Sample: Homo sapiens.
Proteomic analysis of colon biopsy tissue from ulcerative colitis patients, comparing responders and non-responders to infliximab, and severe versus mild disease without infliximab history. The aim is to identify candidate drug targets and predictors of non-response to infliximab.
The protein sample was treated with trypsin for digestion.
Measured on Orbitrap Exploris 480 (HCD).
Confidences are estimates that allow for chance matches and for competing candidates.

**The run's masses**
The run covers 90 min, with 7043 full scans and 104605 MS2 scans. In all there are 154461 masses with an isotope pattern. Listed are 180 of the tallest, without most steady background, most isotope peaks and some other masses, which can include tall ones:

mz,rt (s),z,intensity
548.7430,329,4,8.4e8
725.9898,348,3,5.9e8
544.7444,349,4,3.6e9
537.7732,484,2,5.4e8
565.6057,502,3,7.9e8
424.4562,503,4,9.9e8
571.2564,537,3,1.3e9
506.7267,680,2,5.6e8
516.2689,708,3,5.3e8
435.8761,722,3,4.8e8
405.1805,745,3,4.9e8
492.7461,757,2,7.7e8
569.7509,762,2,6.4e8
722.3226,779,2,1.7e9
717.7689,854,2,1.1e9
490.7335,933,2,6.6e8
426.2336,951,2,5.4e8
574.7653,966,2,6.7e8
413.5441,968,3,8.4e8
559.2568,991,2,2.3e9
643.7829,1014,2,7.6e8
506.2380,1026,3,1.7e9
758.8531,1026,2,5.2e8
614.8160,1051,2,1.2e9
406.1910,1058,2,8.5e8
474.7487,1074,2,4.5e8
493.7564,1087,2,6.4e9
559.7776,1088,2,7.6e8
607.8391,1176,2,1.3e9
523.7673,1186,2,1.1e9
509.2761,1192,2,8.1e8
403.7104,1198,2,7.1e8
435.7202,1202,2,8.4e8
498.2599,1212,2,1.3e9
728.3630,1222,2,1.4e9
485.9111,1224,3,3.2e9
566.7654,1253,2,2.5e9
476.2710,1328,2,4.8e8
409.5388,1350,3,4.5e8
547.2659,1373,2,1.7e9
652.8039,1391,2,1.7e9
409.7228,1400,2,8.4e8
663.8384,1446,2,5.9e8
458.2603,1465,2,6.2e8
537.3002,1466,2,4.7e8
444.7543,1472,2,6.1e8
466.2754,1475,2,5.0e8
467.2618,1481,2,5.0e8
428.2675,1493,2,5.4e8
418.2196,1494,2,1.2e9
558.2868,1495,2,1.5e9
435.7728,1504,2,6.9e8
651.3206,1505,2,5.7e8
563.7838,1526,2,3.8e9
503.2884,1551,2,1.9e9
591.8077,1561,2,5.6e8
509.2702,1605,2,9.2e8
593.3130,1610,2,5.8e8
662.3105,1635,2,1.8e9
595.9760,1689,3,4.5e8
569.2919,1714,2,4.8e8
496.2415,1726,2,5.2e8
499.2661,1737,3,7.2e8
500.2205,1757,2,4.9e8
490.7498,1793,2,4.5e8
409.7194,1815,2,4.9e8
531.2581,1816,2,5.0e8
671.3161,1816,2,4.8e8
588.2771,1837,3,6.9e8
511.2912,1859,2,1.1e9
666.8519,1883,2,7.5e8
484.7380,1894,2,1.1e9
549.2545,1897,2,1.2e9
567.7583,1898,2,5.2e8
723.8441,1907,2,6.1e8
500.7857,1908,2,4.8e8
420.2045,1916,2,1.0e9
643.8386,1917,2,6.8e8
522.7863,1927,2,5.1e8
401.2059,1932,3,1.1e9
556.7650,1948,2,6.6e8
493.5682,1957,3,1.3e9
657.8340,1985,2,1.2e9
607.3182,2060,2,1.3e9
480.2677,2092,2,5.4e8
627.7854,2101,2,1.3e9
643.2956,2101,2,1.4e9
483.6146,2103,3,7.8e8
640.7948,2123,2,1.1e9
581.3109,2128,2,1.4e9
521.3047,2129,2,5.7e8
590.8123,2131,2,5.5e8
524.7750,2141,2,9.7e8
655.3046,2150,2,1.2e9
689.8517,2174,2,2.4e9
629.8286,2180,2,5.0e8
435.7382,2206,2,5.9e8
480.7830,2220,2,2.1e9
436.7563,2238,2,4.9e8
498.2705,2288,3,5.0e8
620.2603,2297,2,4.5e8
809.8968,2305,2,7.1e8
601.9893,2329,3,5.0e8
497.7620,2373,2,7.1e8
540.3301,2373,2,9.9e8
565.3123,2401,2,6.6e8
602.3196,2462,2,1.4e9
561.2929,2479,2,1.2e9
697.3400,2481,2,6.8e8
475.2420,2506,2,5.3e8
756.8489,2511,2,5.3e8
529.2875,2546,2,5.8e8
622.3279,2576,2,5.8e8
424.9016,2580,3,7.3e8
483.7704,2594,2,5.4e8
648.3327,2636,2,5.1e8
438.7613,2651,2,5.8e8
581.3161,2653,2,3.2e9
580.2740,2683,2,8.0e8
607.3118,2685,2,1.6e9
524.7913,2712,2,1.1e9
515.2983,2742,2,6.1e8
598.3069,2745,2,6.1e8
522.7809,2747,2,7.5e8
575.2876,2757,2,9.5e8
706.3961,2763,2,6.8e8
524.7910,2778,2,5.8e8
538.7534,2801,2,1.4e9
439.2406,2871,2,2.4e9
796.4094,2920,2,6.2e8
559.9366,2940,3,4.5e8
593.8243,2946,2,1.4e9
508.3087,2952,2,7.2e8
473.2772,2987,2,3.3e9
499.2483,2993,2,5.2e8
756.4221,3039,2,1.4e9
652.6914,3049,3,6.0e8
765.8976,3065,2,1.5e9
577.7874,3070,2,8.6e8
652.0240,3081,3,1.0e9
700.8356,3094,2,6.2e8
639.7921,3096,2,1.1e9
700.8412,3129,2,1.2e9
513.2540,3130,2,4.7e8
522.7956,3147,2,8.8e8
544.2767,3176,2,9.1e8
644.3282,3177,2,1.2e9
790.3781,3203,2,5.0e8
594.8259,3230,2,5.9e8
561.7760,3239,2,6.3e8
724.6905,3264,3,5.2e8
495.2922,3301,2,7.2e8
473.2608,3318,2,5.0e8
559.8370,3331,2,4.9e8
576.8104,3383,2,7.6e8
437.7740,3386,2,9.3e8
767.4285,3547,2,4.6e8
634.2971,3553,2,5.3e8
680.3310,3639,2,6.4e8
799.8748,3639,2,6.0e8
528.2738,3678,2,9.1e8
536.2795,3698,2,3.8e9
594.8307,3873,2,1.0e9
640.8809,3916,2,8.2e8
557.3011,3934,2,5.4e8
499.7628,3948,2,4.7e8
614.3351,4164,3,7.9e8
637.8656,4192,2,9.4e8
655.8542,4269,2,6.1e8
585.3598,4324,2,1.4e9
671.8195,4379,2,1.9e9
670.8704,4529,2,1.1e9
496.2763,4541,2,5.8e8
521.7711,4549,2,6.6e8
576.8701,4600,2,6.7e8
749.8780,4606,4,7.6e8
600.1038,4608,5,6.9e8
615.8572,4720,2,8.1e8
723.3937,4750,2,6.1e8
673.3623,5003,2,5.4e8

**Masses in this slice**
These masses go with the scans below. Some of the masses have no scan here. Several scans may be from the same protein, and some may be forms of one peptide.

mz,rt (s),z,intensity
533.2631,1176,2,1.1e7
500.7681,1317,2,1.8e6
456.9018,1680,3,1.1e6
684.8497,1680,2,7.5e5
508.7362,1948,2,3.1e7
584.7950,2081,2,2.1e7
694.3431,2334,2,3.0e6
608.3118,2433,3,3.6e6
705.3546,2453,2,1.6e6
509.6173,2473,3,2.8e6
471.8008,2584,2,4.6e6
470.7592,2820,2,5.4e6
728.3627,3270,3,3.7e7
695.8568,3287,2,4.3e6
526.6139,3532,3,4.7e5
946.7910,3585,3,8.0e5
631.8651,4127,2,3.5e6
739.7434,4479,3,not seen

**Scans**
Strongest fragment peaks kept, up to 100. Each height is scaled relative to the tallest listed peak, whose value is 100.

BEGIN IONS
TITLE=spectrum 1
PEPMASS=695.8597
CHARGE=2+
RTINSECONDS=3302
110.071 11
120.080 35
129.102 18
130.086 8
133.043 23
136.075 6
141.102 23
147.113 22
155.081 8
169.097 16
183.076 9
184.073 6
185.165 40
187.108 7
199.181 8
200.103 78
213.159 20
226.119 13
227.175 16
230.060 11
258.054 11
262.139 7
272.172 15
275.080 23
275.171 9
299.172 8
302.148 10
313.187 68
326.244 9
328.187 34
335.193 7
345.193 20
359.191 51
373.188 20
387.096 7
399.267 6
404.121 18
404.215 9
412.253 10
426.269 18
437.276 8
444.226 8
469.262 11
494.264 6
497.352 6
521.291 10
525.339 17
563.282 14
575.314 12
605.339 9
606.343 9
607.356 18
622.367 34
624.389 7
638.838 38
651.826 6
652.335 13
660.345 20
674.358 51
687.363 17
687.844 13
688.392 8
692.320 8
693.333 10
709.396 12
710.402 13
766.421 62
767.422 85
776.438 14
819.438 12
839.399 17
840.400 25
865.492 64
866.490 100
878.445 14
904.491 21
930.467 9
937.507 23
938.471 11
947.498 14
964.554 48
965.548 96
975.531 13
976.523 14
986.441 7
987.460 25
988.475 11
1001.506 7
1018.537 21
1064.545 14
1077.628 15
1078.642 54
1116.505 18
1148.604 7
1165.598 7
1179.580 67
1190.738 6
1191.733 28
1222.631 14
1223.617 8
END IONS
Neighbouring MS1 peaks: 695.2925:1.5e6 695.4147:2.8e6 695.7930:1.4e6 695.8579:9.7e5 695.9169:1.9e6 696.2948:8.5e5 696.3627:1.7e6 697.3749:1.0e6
Explained peaks:
immonium F	120.080
y1-H2O+	129.102
y1-NH3+	130.086
a2+	141.102
y1+	147.113
b2+	169.097
b3+	226.119
y3+	275.171
a4+	345.193
b4+	373.188
y4+	404.215
b5+	444.226
b9++	494.264
y5+	575.314
y12-NH3++	651.826
y12++	660.345
y6+	688.392
y7+	819.438
y8-NH3+	930.467
y8+	947.498
y9-NH3+	1001.506
y9+	1018.537
y10+	1165.598
y11+	1222.631
Putative peptide: APGFAQMLK[Carbamyl]EGAK (prob. 40%); another sequence or form (prob. 60%)

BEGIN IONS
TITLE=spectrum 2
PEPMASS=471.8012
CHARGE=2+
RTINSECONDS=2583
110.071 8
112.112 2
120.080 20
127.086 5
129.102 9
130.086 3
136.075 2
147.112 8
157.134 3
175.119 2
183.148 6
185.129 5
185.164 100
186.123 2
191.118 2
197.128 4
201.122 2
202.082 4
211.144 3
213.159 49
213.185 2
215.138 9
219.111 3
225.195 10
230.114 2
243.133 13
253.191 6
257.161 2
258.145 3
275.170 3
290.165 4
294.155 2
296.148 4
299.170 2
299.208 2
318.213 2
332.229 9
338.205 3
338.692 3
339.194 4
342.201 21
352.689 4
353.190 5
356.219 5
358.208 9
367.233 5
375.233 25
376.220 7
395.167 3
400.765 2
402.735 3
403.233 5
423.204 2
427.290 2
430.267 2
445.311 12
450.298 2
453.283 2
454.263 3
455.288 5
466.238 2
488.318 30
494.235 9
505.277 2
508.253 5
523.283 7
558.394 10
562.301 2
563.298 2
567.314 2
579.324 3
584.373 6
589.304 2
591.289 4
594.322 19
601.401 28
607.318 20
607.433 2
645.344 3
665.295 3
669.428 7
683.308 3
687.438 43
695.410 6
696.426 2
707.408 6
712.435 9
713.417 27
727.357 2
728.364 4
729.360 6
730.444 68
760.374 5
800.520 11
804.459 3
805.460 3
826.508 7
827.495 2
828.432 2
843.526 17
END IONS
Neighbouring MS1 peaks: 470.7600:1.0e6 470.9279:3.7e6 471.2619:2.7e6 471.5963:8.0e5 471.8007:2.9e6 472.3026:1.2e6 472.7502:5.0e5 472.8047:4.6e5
Explained peaks:
y1-H2O+	129.102
y1-NH3+	130.086
y1+	147.112
a2+	185.164
b2+	213.159
LE-CO internal	215.138
LE internal	243.133
y2+	318.213
LEI-H2O internal	338.205
b3+	342.201
LEI internal	356.219
y3-NH3+	358.208
y3+	375.233
a4+	427.290
b4+	455.288
y4+	488.318
y5-NH3+	584.373
y5+	601.401
y6-H2O+	712.435
y6-NH3+	713.417
y6+	730.444
y7-NH3+	826.508
y7+	843.526
Putative peptide: VLEILGK[Carbamyl]K (prob. 90%)

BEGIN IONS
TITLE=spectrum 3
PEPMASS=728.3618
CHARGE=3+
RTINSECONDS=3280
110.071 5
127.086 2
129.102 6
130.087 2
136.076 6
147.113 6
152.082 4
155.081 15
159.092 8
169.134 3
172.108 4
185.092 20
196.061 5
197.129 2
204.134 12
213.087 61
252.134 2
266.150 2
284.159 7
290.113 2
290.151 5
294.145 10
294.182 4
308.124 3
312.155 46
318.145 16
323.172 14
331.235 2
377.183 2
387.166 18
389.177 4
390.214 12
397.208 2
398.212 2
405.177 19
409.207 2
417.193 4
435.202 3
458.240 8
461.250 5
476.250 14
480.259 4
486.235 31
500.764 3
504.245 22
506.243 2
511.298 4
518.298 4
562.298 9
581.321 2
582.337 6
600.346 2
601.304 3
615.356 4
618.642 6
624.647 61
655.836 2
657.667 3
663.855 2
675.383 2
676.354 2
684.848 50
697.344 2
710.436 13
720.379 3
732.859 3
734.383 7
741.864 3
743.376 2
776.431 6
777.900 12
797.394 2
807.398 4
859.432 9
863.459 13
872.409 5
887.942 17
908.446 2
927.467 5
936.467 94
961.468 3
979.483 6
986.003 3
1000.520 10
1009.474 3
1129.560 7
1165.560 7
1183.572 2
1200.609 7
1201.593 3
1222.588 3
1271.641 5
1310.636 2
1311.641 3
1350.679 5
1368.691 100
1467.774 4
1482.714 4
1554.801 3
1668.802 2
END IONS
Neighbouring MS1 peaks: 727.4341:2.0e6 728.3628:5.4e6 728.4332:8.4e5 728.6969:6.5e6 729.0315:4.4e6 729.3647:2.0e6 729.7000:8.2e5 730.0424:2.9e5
Explained peaks:
immonium H	110.071
PG-CO internal	127.086
y1-H2O+	129.102
y1-NH3+	130.087
immonium Y	136.076
y1+	147.113
PG internal	155.081
immonium W	159.092
PV-CO internal	169.134
a2+	185.092
PV internal	197.129
y2+	204.134
b2+	213.087
a3+	284.159
GYS-H2O internal	290.113
b3-H2O+	294.145
PVP internal	294.182
GYS internal	308.124
b3+	312.155
PGY internal	318.145
y3+	390.214
PGYS internal	405.177
b4+	409.207
y4+	461.250
y9++	500.764
PGYSV internal	504.245
y5+	562.298
y18+++	624.647
y19+++	657.667
y6+	675.383
y13++	684.848
y14++	734.383
y7+	776.431
y15++	777.900
y16++	859.432
y8+	863.459
y17++	887.942
y18-H2O++	927.467
y18++	936.467
y19++	986.003
y9+	1000.520
y10+	1129.560
b12-H2O+	1165.560
b12+	1183.572
y11+	1200.609
y12+	1271.641
y13-H2O+	1350.679
y13+	1368.691
y15+	1554.801
Putative peptide: DPVPGYSVPAAEHSTITAWGK (prob. 99%)

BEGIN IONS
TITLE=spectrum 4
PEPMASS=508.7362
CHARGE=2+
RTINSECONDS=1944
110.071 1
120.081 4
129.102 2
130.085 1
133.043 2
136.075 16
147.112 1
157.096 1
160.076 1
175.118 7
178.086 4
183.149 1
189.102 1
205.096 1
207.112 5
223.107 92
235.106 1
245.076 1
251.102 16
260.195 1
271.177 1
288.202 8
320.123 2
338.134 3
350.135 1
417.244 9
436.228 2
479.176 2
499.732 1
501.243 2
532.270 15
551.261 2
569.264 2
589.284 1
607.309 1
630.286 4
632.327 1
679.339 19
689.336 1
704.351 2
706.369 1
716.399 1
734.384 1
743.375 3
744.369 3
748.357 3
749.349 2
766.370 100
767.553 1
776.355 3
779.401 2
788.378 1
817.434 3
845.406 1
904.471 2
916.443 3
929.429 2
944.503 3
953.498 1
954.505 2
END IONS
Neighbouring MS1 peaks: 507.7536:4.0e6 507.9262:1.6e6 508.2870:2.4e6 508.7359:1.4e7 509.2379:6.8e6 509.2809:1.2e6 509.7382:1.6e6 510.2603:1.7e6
Explained peaks:
immonium F	120.081
immonium Y	136.075
y1+	175.118
SF-CO internal	207.112
a2+	223.107
SF internal	235.106
DE internal	245.076
b2+	251.102
y2-NH3+	271.177
y2+	288.202
b3-H2O+	320.123
b3+	338.134
SFD internal	350.135
y3+	417.244
SFDE internal	479.176
precursor-H2O++	499.732
y4+	532.270
y5+	679.339
y6-H2O+	748.357
y6-NH3+	749.349
y6+	766.370
y7+	929.429
Putative peptide: SYSFDEIR (prob. 99%)

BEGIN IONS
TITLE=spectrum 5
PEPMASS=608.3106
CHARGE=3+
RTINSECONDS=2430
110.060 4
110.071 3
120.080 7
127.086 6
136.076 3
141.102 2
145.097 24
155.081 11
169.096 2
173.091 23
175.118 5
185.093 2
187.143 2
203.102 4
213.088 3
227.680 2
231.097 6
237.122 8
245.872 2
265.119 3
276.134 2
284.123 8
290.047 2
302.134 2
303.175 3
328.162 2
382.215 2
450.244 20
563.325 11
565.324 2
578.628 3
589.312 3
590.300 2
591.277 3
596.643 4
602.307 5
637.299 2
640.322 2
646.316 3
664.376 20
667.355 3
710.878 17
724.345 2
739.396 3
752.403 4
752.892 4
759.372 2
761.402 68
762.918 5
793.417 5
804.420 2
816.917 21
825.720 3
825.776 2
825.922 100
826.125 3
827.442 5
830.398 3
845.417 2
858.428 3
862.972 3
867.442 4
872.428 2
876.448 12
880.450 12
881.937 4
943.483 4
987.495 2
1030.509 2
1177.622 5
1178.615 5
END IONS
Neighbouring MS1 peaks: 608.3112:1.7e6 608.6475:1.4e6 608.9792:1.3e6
Explained peaks:
immonium F	120.080
a2+	145.097
b2-H2O+	155.081
b2+	173.091
y1+	175.118
PS internal	185.093
TE-CO internal	203.102
TE-H2O internal	213.088
TE internal	231.097
FQ internal	276.134
b3-H2O+	284.123
b3+	302.134
y2+	303.175
y3+	450.244
y4+	563.325
y10++	589.312
precursor-H2O+++	602.307
b6+	646.316
y5+	664.376
y12++	710.878
y13-H2O++	752.403
y13-NH3++	752.892
y13++	761.402
y6+	793.417
y14-H2O++	816.917
y14++	825.922
b8+	830.398
y15-H2O++	867.442
y15++	876.448
y7+	880.450
b9+	943.483
b10+	1030.509
y10+	1177.622
y10+ M+1	1178.615
Putative peptide: ATETSRPSLSETLFQR (prob. 99%)

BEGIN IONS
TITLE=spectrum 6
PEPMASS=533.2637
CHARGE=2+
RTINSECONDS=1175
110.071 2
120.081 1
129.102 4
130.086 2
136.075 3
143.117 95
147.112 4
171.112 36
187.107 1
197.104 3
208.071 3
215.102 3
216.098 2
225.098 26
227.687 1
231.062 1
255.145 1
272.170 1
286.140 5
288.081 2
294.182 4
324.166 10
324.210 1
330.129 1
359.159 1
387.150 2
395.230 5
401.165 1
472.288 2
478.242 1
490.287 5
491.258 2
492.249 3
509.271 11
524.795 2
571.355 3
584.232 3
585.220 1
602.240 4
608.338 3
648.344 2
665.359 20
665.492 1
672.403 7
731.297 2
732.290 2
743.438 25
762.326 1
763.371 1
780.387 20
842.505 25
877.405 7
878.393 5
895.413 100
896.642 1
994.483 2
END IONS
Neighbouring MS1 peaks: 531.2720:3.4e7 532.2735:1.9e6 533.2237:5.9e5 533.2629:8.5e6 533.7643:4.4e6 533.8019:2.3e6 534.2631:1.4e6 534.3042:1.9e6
Explained peaks:
immonium F	120.081
y1-H2O+	129.102
y1-NH3+	130.086
a2+	143.117
y1+	147.112
b2+	171.112
VD-CO internal	187.107
VD internal	215.102
NT internal	216.098
DD internal	231.062
b3+	286.140
DDG internal	288.081
y2+	294.182
VDD internal	330.129
VDDG internal	387.150
y3+	395.230
b4+	401.165
y4-H2O+	491.258
y4-NH3+	492.249
y4+	509.271
y5+	608.338
y6+	665.359
y7+	780.387
y8-H2O+	877.405
y8-NH3+	878.393
y8+	895.413
y9+	994.483
Putative peptide: AVDDGVNTFK (prob. 99%)

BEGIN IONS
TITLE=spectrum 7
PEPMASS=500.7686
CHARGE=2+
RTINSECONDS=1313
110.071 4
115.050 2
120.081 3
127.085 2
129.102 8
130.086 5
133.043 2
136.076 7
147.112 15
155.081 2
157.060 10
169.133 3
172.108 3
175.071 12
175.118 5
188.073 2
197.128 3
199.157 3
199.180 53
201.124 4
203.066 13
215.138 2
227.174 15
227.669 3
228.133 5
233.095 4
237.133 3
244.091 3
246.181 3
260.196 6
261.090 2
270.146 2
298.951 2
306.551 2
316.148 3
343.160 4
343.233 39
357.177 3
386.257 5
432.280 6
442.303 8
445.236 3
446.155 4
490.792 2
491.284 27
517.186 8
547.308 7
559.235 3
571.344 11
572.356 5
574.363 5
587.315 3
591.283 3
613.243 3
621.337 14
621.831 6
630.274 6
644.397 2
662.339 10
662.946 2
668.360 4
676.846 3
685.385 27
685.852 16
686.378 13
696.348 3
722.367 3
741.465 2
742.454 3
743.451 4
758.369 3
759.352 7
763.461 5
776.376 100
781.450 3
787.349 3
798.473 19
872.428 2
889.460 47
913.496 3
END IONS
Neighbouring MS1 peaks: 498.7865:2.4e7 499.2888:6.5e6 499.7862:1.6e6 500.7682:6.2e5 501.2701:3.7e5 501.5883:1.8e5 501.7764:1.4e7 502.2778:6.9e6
Explained peaks:
y1-H2O+	129.102
y1-NH3+	130.086
y1+	147.112
a2+	175.071
b2+	203.066
y2+	246.181
b3+	316.148
DLN internal	343.160
y3+	343.233
LNE internal	357.177
y4+	442.303
b5+	559.235
y5+	571.344
y6-NH3+	668.360
y6+	685.385
y7-NH3+	781.450
y7+	798.473
y8+	913.496
Putative peptide: SDLNEVPVK (prob. 99%)

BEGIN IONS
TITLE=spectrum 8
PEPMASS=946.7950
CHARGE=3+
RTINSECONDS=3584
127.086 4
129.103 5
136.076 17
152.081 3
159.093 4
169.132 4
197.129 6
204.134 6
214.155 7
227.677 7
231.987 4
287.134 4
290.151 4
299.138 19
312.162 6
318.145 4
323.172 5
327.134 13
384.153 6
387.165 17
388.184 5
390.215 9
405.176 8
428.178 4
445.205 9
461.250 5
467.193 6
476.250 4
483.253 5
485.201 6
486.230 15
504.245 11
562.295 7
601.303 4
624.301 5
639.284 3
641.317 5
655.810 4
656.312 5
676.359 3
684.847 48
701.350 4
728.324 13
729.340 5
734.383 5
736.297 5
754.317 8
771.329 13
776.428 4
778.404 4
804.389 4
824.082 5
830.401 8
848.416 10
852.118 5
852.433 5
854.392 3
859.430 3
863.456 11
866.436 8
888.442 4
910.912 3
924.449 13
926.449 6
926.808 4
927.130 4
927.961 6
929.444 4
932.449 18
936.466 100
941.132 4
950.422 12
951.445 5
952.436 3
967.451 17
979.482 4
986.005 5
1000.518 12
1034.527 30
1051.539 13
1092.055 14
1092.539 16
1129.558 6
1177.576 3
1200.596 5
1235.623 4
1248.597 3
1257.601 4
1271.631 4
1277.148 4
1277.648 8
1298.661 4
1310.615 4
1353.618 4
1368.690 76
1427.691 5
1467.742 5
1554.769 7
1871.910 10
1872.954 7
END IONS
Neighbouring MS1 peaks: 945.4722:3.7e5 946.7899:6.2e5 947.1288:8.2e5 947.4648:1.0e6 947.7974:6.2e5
Relative to scan 3, this peptide measures about 655.30 Da heavier. Shared peaks include scan 3's y12+, y13+, y13++, y14++, y15+, y16++, y18++ and y19++. Moved by the same mass: that scan's b3+ to 967.451 (b8+ here).
Explained peaks:
y1-H2O+	129.103
immonium Y	136.076
immonium W	159.093
PV-CO internal	169.132
PV internal	197.129
y2+	204.134
K[Carbamyl]D internal	287.134
a2+	299.138
PGY internal	318.145
b2+	327.134
b3+	384.153
TK[Carbamyl]D internal	388.184
y3+	390.215
PGYS internal	405.176
GTK[Carbamyl]D internal	445.205
y4+	461.250
b4-H2O+	467.193
K[Carbamyl]DPV internal	483.253
b4+	485.201
PGYSV internal	504.245
y5+	562.295
b5-NH3+	639.284
b5+	656.312
y13++	684.847
y14++	734.383
b6+	771.329
y7+	776.428
y16++	859.430
y8+	863.456
b17-H2O++	910.912
y18-NH3++	927.961
y18++	936.466
precursor-NH3+++	941.132
b8-NH3+	950.422
b8+	967.451
y19++	986.005
y9+	1000.518
y20++	1034.527
y21++	1092.055
y10+	1129.558
y22++	1177.576
y11+	1200.596
y12+	1271.631
b12-H2O+	1353.618
y13+	1368.690
y14+	1467.742
y15+	1554.769
y18+	1871.910
Putative peptide: YYGTK[Carbamyl]DPVPGYSVPAAEHSTITAWGK (prob. 90%)

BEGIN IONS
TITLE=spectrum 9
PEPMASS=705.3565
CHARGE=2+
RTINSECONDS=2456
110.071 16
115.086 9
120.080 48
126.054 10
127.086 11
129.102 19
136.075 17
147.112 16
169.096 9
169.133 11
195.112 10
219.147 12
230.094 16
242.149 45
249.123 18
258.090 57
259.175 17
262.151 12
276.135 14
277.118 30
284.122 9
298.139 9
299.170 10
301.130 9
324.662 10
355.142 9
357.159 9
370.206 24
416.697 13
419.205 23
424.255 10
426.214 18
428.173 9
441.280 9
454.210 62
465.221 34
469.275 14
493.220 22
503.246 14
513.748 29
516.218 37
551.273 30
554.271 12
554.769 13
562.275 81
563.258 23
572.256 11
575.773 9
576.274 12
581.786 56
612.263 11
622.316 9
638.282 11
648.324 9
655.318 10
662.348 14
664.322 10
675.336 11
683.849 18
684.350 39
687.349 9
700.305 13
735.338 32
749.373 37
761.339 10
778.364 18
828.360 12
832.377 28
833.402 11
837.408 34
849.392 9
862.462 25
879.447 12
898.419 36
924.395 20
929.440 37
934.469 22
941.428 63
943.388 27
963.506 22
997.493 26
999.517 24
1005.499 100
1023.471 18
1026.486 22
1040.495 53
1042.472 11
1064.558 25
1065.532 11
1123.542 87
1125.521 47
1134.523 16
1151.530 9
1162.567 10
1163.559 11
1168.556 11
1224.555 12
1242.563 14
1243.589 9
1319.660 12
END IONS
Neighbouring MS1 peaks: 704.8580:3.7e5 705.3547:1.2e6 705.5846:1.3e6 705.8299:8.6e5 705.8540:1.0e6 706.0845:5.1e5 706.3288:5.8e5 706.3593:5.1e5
Explained peaks:
y1-H2O+	129.102
immonium Y	136.075
y1+	147.112
b3+	242.149
b4+	370.206
a5+	441.280
b5+	469.275
y3+	493.220
y4+	664.322
y5-NH3+	761.339
y5+	778.364
y6-NH3+	924.395
y6+	941.428
y7-NH3+	1023.471
y7+	1040.495
y8-NH3+	1151.530
y8+	1168.556
Putative peptide: AGLQVYNK[Carbamyl]C[Carbamidomethyl]WK (prob. 90%)

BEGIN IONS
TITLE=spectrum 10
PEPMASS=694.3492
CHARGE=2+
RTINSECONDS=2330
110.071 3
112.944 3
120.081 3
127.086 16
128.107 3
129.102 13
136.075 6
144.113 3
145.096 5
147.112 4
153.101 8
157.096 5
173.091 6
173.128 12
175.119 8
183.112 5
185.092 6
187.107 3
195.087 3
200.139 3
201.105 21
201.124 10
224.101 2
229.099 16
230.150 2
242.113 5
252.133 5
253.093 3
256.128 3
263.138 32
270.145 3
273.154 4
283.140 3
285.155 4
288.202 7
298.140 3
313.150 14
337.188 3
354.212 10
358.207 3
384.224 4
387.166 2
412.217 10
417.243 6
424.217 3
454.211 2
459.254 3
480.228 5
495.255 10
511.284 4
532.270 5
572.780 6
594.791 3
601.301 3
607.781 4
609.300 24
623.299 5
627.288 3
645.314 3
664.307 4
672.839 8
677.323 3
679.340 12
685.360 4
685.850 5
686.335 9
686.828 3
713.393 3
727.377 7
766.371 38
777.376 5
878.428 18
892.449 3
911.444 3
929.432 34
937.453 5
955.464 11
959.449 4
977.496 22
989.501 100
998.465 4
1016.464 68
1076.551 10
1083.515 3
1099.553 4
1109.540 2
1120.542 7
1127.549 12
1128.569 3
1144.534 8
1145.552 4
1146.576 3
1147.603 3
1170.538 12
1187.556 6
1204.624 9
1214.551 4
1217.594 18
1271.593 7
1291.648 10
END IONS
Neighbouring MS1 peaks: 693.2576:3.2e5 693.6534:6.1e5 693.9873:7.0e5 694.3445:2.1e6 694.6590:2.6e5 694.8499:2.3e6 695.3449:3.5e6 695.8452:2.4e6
Against scan 4, the neutral mass is about 371.23 Da heavier. Recurring here: scan 4's y1+, y2+, y3+, y4+, y5+, y6+ and y7+.
Explained peaks:
immonium F	120.081
immonium Y	136.075
a2+	173.128
y1+	175.119
b2-H2O+	183.112
b2+	201.124
y2+	288.202
b3-H2O+	354.212
y3+	417.243
b4+	459.254
y4+	532.270
y5+	679.340
y6+	766.371
y7+	929.432
y8+	1016.464
y9-NH3+	1170.538
y9+	1187.556
y10-NH3+	1271.593
Putative peptide: VTK[Carbamyl]SYSFDEIR (prob. 90%)

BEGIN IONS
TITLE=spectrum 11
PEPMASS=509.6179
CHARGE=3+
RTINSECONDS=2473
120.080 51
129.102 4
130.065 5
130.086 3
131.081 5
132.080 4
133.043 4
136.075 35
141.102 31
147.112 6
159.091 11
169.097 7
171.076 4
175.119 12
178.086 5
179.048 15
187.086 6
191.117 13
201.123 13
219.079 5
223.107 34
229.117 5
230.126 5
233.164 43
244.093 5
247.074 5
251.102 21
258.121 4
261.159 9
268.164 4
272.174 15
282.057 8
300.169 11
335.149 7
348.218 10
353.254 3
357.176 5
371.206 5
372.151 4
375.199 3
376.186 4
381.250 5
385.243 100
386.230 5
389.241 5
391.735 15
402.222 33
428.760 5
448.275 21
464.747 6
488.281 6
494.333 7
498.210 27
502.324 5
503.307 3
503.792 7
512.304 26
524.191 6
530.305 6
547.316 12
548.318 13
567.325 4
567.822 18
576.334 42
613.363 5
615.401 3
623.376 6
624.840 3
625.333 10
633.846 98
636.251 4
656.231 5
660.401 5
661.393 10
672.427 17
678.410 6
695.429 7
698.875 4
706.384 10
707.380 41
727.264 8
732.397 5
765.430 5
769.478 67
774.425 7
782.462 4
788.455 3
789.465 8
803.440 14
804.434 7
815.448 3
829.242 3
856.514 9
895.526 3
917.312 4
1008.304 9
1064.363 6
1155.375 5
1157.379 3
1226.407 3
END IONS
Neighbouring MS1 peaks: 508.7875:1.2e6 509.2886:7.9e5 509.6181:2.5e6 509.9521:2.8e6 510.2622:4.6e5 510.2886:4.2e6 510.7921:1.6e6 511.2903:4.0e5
Explained peaks:
immonium F	120.080
y1+	175.119
a2+	233.164
b2+	261.159
PGL internal	268.164
y2+	272.174
y6++	348.218
DQQ internal	372.151
b3+	376.186
y7++	391.735
y8++	448.275
y9-NH3++	503.792
y9++	512.304
y10-H2O++	567.325
y10-NH3++	567.822
y10++	576.334
y11-H2O++	624.840
y11-NH3++	625.333
y11++	633.846
y6+	695.429
y12++	707.380
y7-NH3+	765.430
y7+	782.462
Putative peptide: LFDQQLSPGLRPR (prob. 99%)

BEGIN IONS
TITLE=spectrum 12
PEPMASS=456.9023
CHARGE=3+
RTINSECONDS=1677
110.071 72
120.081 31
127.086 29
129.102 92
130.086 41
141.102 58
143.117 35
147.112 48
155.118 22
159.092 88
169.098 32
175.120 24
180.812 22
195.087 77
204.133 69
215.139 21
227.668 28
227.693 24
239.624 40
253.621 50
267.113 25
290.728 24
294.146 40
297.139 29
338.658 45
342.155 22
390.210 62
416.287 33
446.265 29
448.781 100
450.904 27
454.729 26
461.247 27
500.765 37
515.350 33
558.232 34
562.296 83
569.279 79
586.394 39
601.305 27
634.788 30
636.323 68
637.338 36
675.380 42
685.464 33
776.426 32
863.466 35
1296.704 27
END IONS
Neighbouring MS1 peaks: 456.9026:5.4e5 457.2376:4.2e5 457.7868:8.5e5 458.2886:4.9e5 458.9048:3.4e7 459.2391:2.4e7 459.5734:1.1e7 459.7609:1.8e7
Relative to scan 3, this peptide measures about 814.38 Da lighter. Shared peaks include that scan's y2+, y3+, y4+, y5+, y6+, y7+, y8+ and y9++.
Explained peaks:
immonium H	110.071
y1-H2O+	129.102
y1-NH3+	130.086
a2+	141.102
y1+	147.112
immonium W	159.092
b2+	169.098
y2+	204.133
TI internal	215.139
b5++	253.621
b6++	297.139
b7-H2O++	338.658
y3+	390.210
precursor-H2O+++	450.904
b9++	454.729
y4+	461.247
y9++	500.765
y5+	562.296
y12++	636.323
y6+	675.380
y7+	776.426
y8+	863.466
Putative peptide: PAAEHSTITAWGK (prob. 99%)

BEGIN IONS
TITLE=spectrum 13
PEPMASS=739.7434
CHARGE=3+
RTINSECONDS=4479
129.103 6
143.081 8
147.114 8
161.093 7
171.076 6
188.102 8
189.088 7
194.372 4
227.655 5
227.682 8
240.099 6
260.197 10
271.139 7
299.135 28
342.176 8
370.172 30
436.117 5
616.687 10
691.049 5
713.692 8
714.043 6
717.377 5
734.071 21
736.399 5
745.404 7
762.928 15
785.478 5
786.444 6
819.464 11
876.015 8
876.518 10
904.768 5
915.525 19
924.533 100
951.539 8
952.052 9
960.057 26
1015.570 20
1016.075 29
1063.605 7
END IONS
Explained peaks:
y1-H2O+	129.103
a2+	143.081
y1+	147.114
b2+	171.076
y2+	260.197
a3+	271.139
b3+	299.135
a4+	342.176
b4+	370.172
precursor-NH3+++	734.071
y14++	762.928
y7+	785.478
y15++	819.464
y16++	876.015
y16++ M+1	876.518
y17-H2O++	915.525
y17++	924.533
y18-NH3++	951.539
y18++	960.057
y19-NH3++	1015.570
y19-NH3++ M+1	1016.075
Putative peptide: ST[Dehydrated]QAPLIIRPDSGNPLDTVLK (prob. 20%); S[Dehydrated]TQAPLIIRPDSGNPLDTVLK (prob. 15%); another sequence or form (prob. 65%)

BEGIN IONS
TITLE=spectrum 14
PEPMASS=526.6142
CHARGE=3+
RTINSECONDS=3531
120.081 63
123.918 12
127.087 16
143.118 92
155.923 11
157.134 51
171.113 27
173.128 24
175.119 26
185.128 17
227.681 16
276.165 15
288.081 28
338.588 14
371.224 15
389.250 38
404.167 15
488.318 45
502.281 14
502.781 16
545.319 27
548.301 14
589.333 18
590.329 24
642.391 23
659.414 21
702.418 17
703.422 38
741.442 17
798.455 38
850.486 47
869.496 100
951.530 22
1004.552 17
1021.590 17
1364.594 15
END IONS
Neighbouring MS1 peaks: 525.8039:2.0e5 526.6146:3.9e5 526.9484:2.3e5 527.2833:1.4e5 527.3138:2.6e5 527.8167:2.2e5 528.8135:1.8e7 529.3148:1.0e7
Relative to scan 6, this peptide measures about 512.31 Da heavier. The peaks in common include that scan's b2+. Moved by the same mass: that scan's y1+ to 659.414 (y5+ here), y4+ to 1021.590 (y8+ here).
Explained peaks:
immonium F	120.081
a2+	143.118
b2+	171.113
y1+	175.119
y2+	276.165
DDG internal	288.081
y3+	389.250
y4+	488.318
y8-H2O++	502.281
y8-NH3++	502.781
y10++	589.333
y5-NH3+	642.391
y5+	659.414
y8-NH3+	1004.552
y8+	1021.590
Putative peptide: AVDDGVNTFK[Carbamyl]VLTR (prob. 90%)

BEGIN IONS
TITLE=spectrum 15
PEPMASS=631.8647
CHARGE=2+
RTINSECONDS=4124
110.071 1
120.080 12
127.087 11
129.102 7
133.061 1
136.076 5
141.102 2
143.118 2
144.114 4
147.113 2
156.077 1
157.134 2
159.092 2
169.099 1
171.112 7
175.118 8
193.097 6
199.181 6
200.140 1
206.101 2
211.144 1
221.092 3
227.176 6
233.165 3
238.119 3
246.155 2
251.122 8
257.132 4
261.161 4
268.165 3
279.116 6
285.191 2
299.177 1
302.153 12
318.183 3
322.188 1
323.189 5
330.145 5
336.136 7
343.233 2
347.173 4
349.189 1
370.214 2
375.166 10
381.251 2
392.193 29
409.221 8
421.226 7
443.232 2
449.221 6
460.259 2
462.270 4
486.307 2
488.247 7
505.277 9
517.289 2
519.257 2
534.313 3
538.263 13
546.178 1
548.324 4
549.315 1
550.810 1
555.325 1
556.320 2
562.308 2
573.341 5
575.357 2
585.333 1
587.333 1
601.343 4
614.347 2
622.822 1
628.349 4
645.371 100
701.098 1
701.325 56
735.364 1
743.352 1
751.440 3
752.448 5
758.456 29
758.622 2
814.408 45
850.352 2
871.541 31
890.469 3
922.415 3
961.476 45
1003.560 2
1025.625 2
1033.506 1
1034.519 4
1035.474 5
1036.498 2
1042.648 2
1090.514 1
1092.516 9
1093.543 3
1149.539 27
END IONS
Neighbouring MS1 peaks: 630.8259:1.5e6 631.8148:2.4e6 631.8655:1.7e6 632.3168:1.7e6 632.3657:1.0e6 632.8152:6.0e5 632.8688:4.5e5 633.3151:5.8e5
Explained peaks:
immonium Y	136.076
y1+	175.118
a2+	193.097
b2+	221.092
y5++	323.189
b3-NH3+	375.166
b3+	392.193
b4-NH3+	488.247
b4+	505.277
y4+	548.324
y5-NH3+	628.349
y5+	645.371
y6+	758.456
y7+	871.541
y8+	1042.648
Putative peptide: GYK[Carbamyl]LLPPYLR (prob. 90%)

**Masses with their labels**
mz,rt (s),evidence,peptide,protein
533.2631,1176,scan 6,AVDDGVNTFK,CCT8
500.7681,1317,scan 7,SDLNEVPVK,LRRC59
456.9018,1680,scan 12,PAAEHSTITAWGK,NAMPT
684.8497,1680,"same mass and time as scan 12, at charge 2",PAAEHSTITAWGK,NAMPT
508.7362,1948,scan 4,SYSFDEIR,NAMPT
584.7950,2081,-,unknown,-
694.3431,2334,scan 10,VTK[Carbamyl]SYSFDEIR,NAMPT
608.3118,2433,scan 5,ATETSRPSLSETLFQR,INPP5D
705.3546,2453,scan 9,AGLQVYNK[Carbamyl]C[Carbamidomethyl]WK,CD59
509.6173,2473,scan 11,LFDQQLSPGLRPR,INPP5D
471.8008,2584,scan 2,VLEILGK[Carbamyl]K,NAMPT
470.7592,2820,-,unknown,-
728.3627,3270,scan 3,DPVPGYSVPAAEHSTITAWGK,NAMPT
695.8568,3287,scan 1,APGFAQMLK[Carbamyl]EGAK (only a guess),"CCT8, if the peptide is right"
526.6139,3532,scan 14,AVDDGVNTFK[Carbamyl]VLTR,CCT8
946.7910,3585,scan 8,YYGTK[Carbamyl]DPVPGYSVPAAEHSTITAWGK,NAMPT
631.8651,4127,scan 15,GYK[Carbamyl]LLPPYLR,NAMPT
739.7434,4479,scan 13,ST[Dehydrated]QAPLIIRPDSGNPLDTVLK (only a guess),"NAMPT, if the peptide is right"

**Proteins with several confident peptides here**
- Scans 2, 3, 4, 8, 10, 12 and 15: 7 peptides of Nicotinamide phosphoribosyltransferase (NAMPT, P43490). These scans cover residues 230-255, 324-331, 340-349 and 467-477 of its 491 residues. Scan 13 may belong here too.
- Scans 5 and 11: 2 peptides of Phosphatidylinositol 3,4,5-trisphosphate 5-phosphatase 1 (INPP5D, Q92835). These scans cover residues 152-167 and 237-249 of its 1189 residues.
- Scans 6 and 14: 2 peptides of T-complex protein 1 subunit theta (CCT8, P50990). These scans cover residues 391-404 of its 548 residues. Scan 1 may belong here too.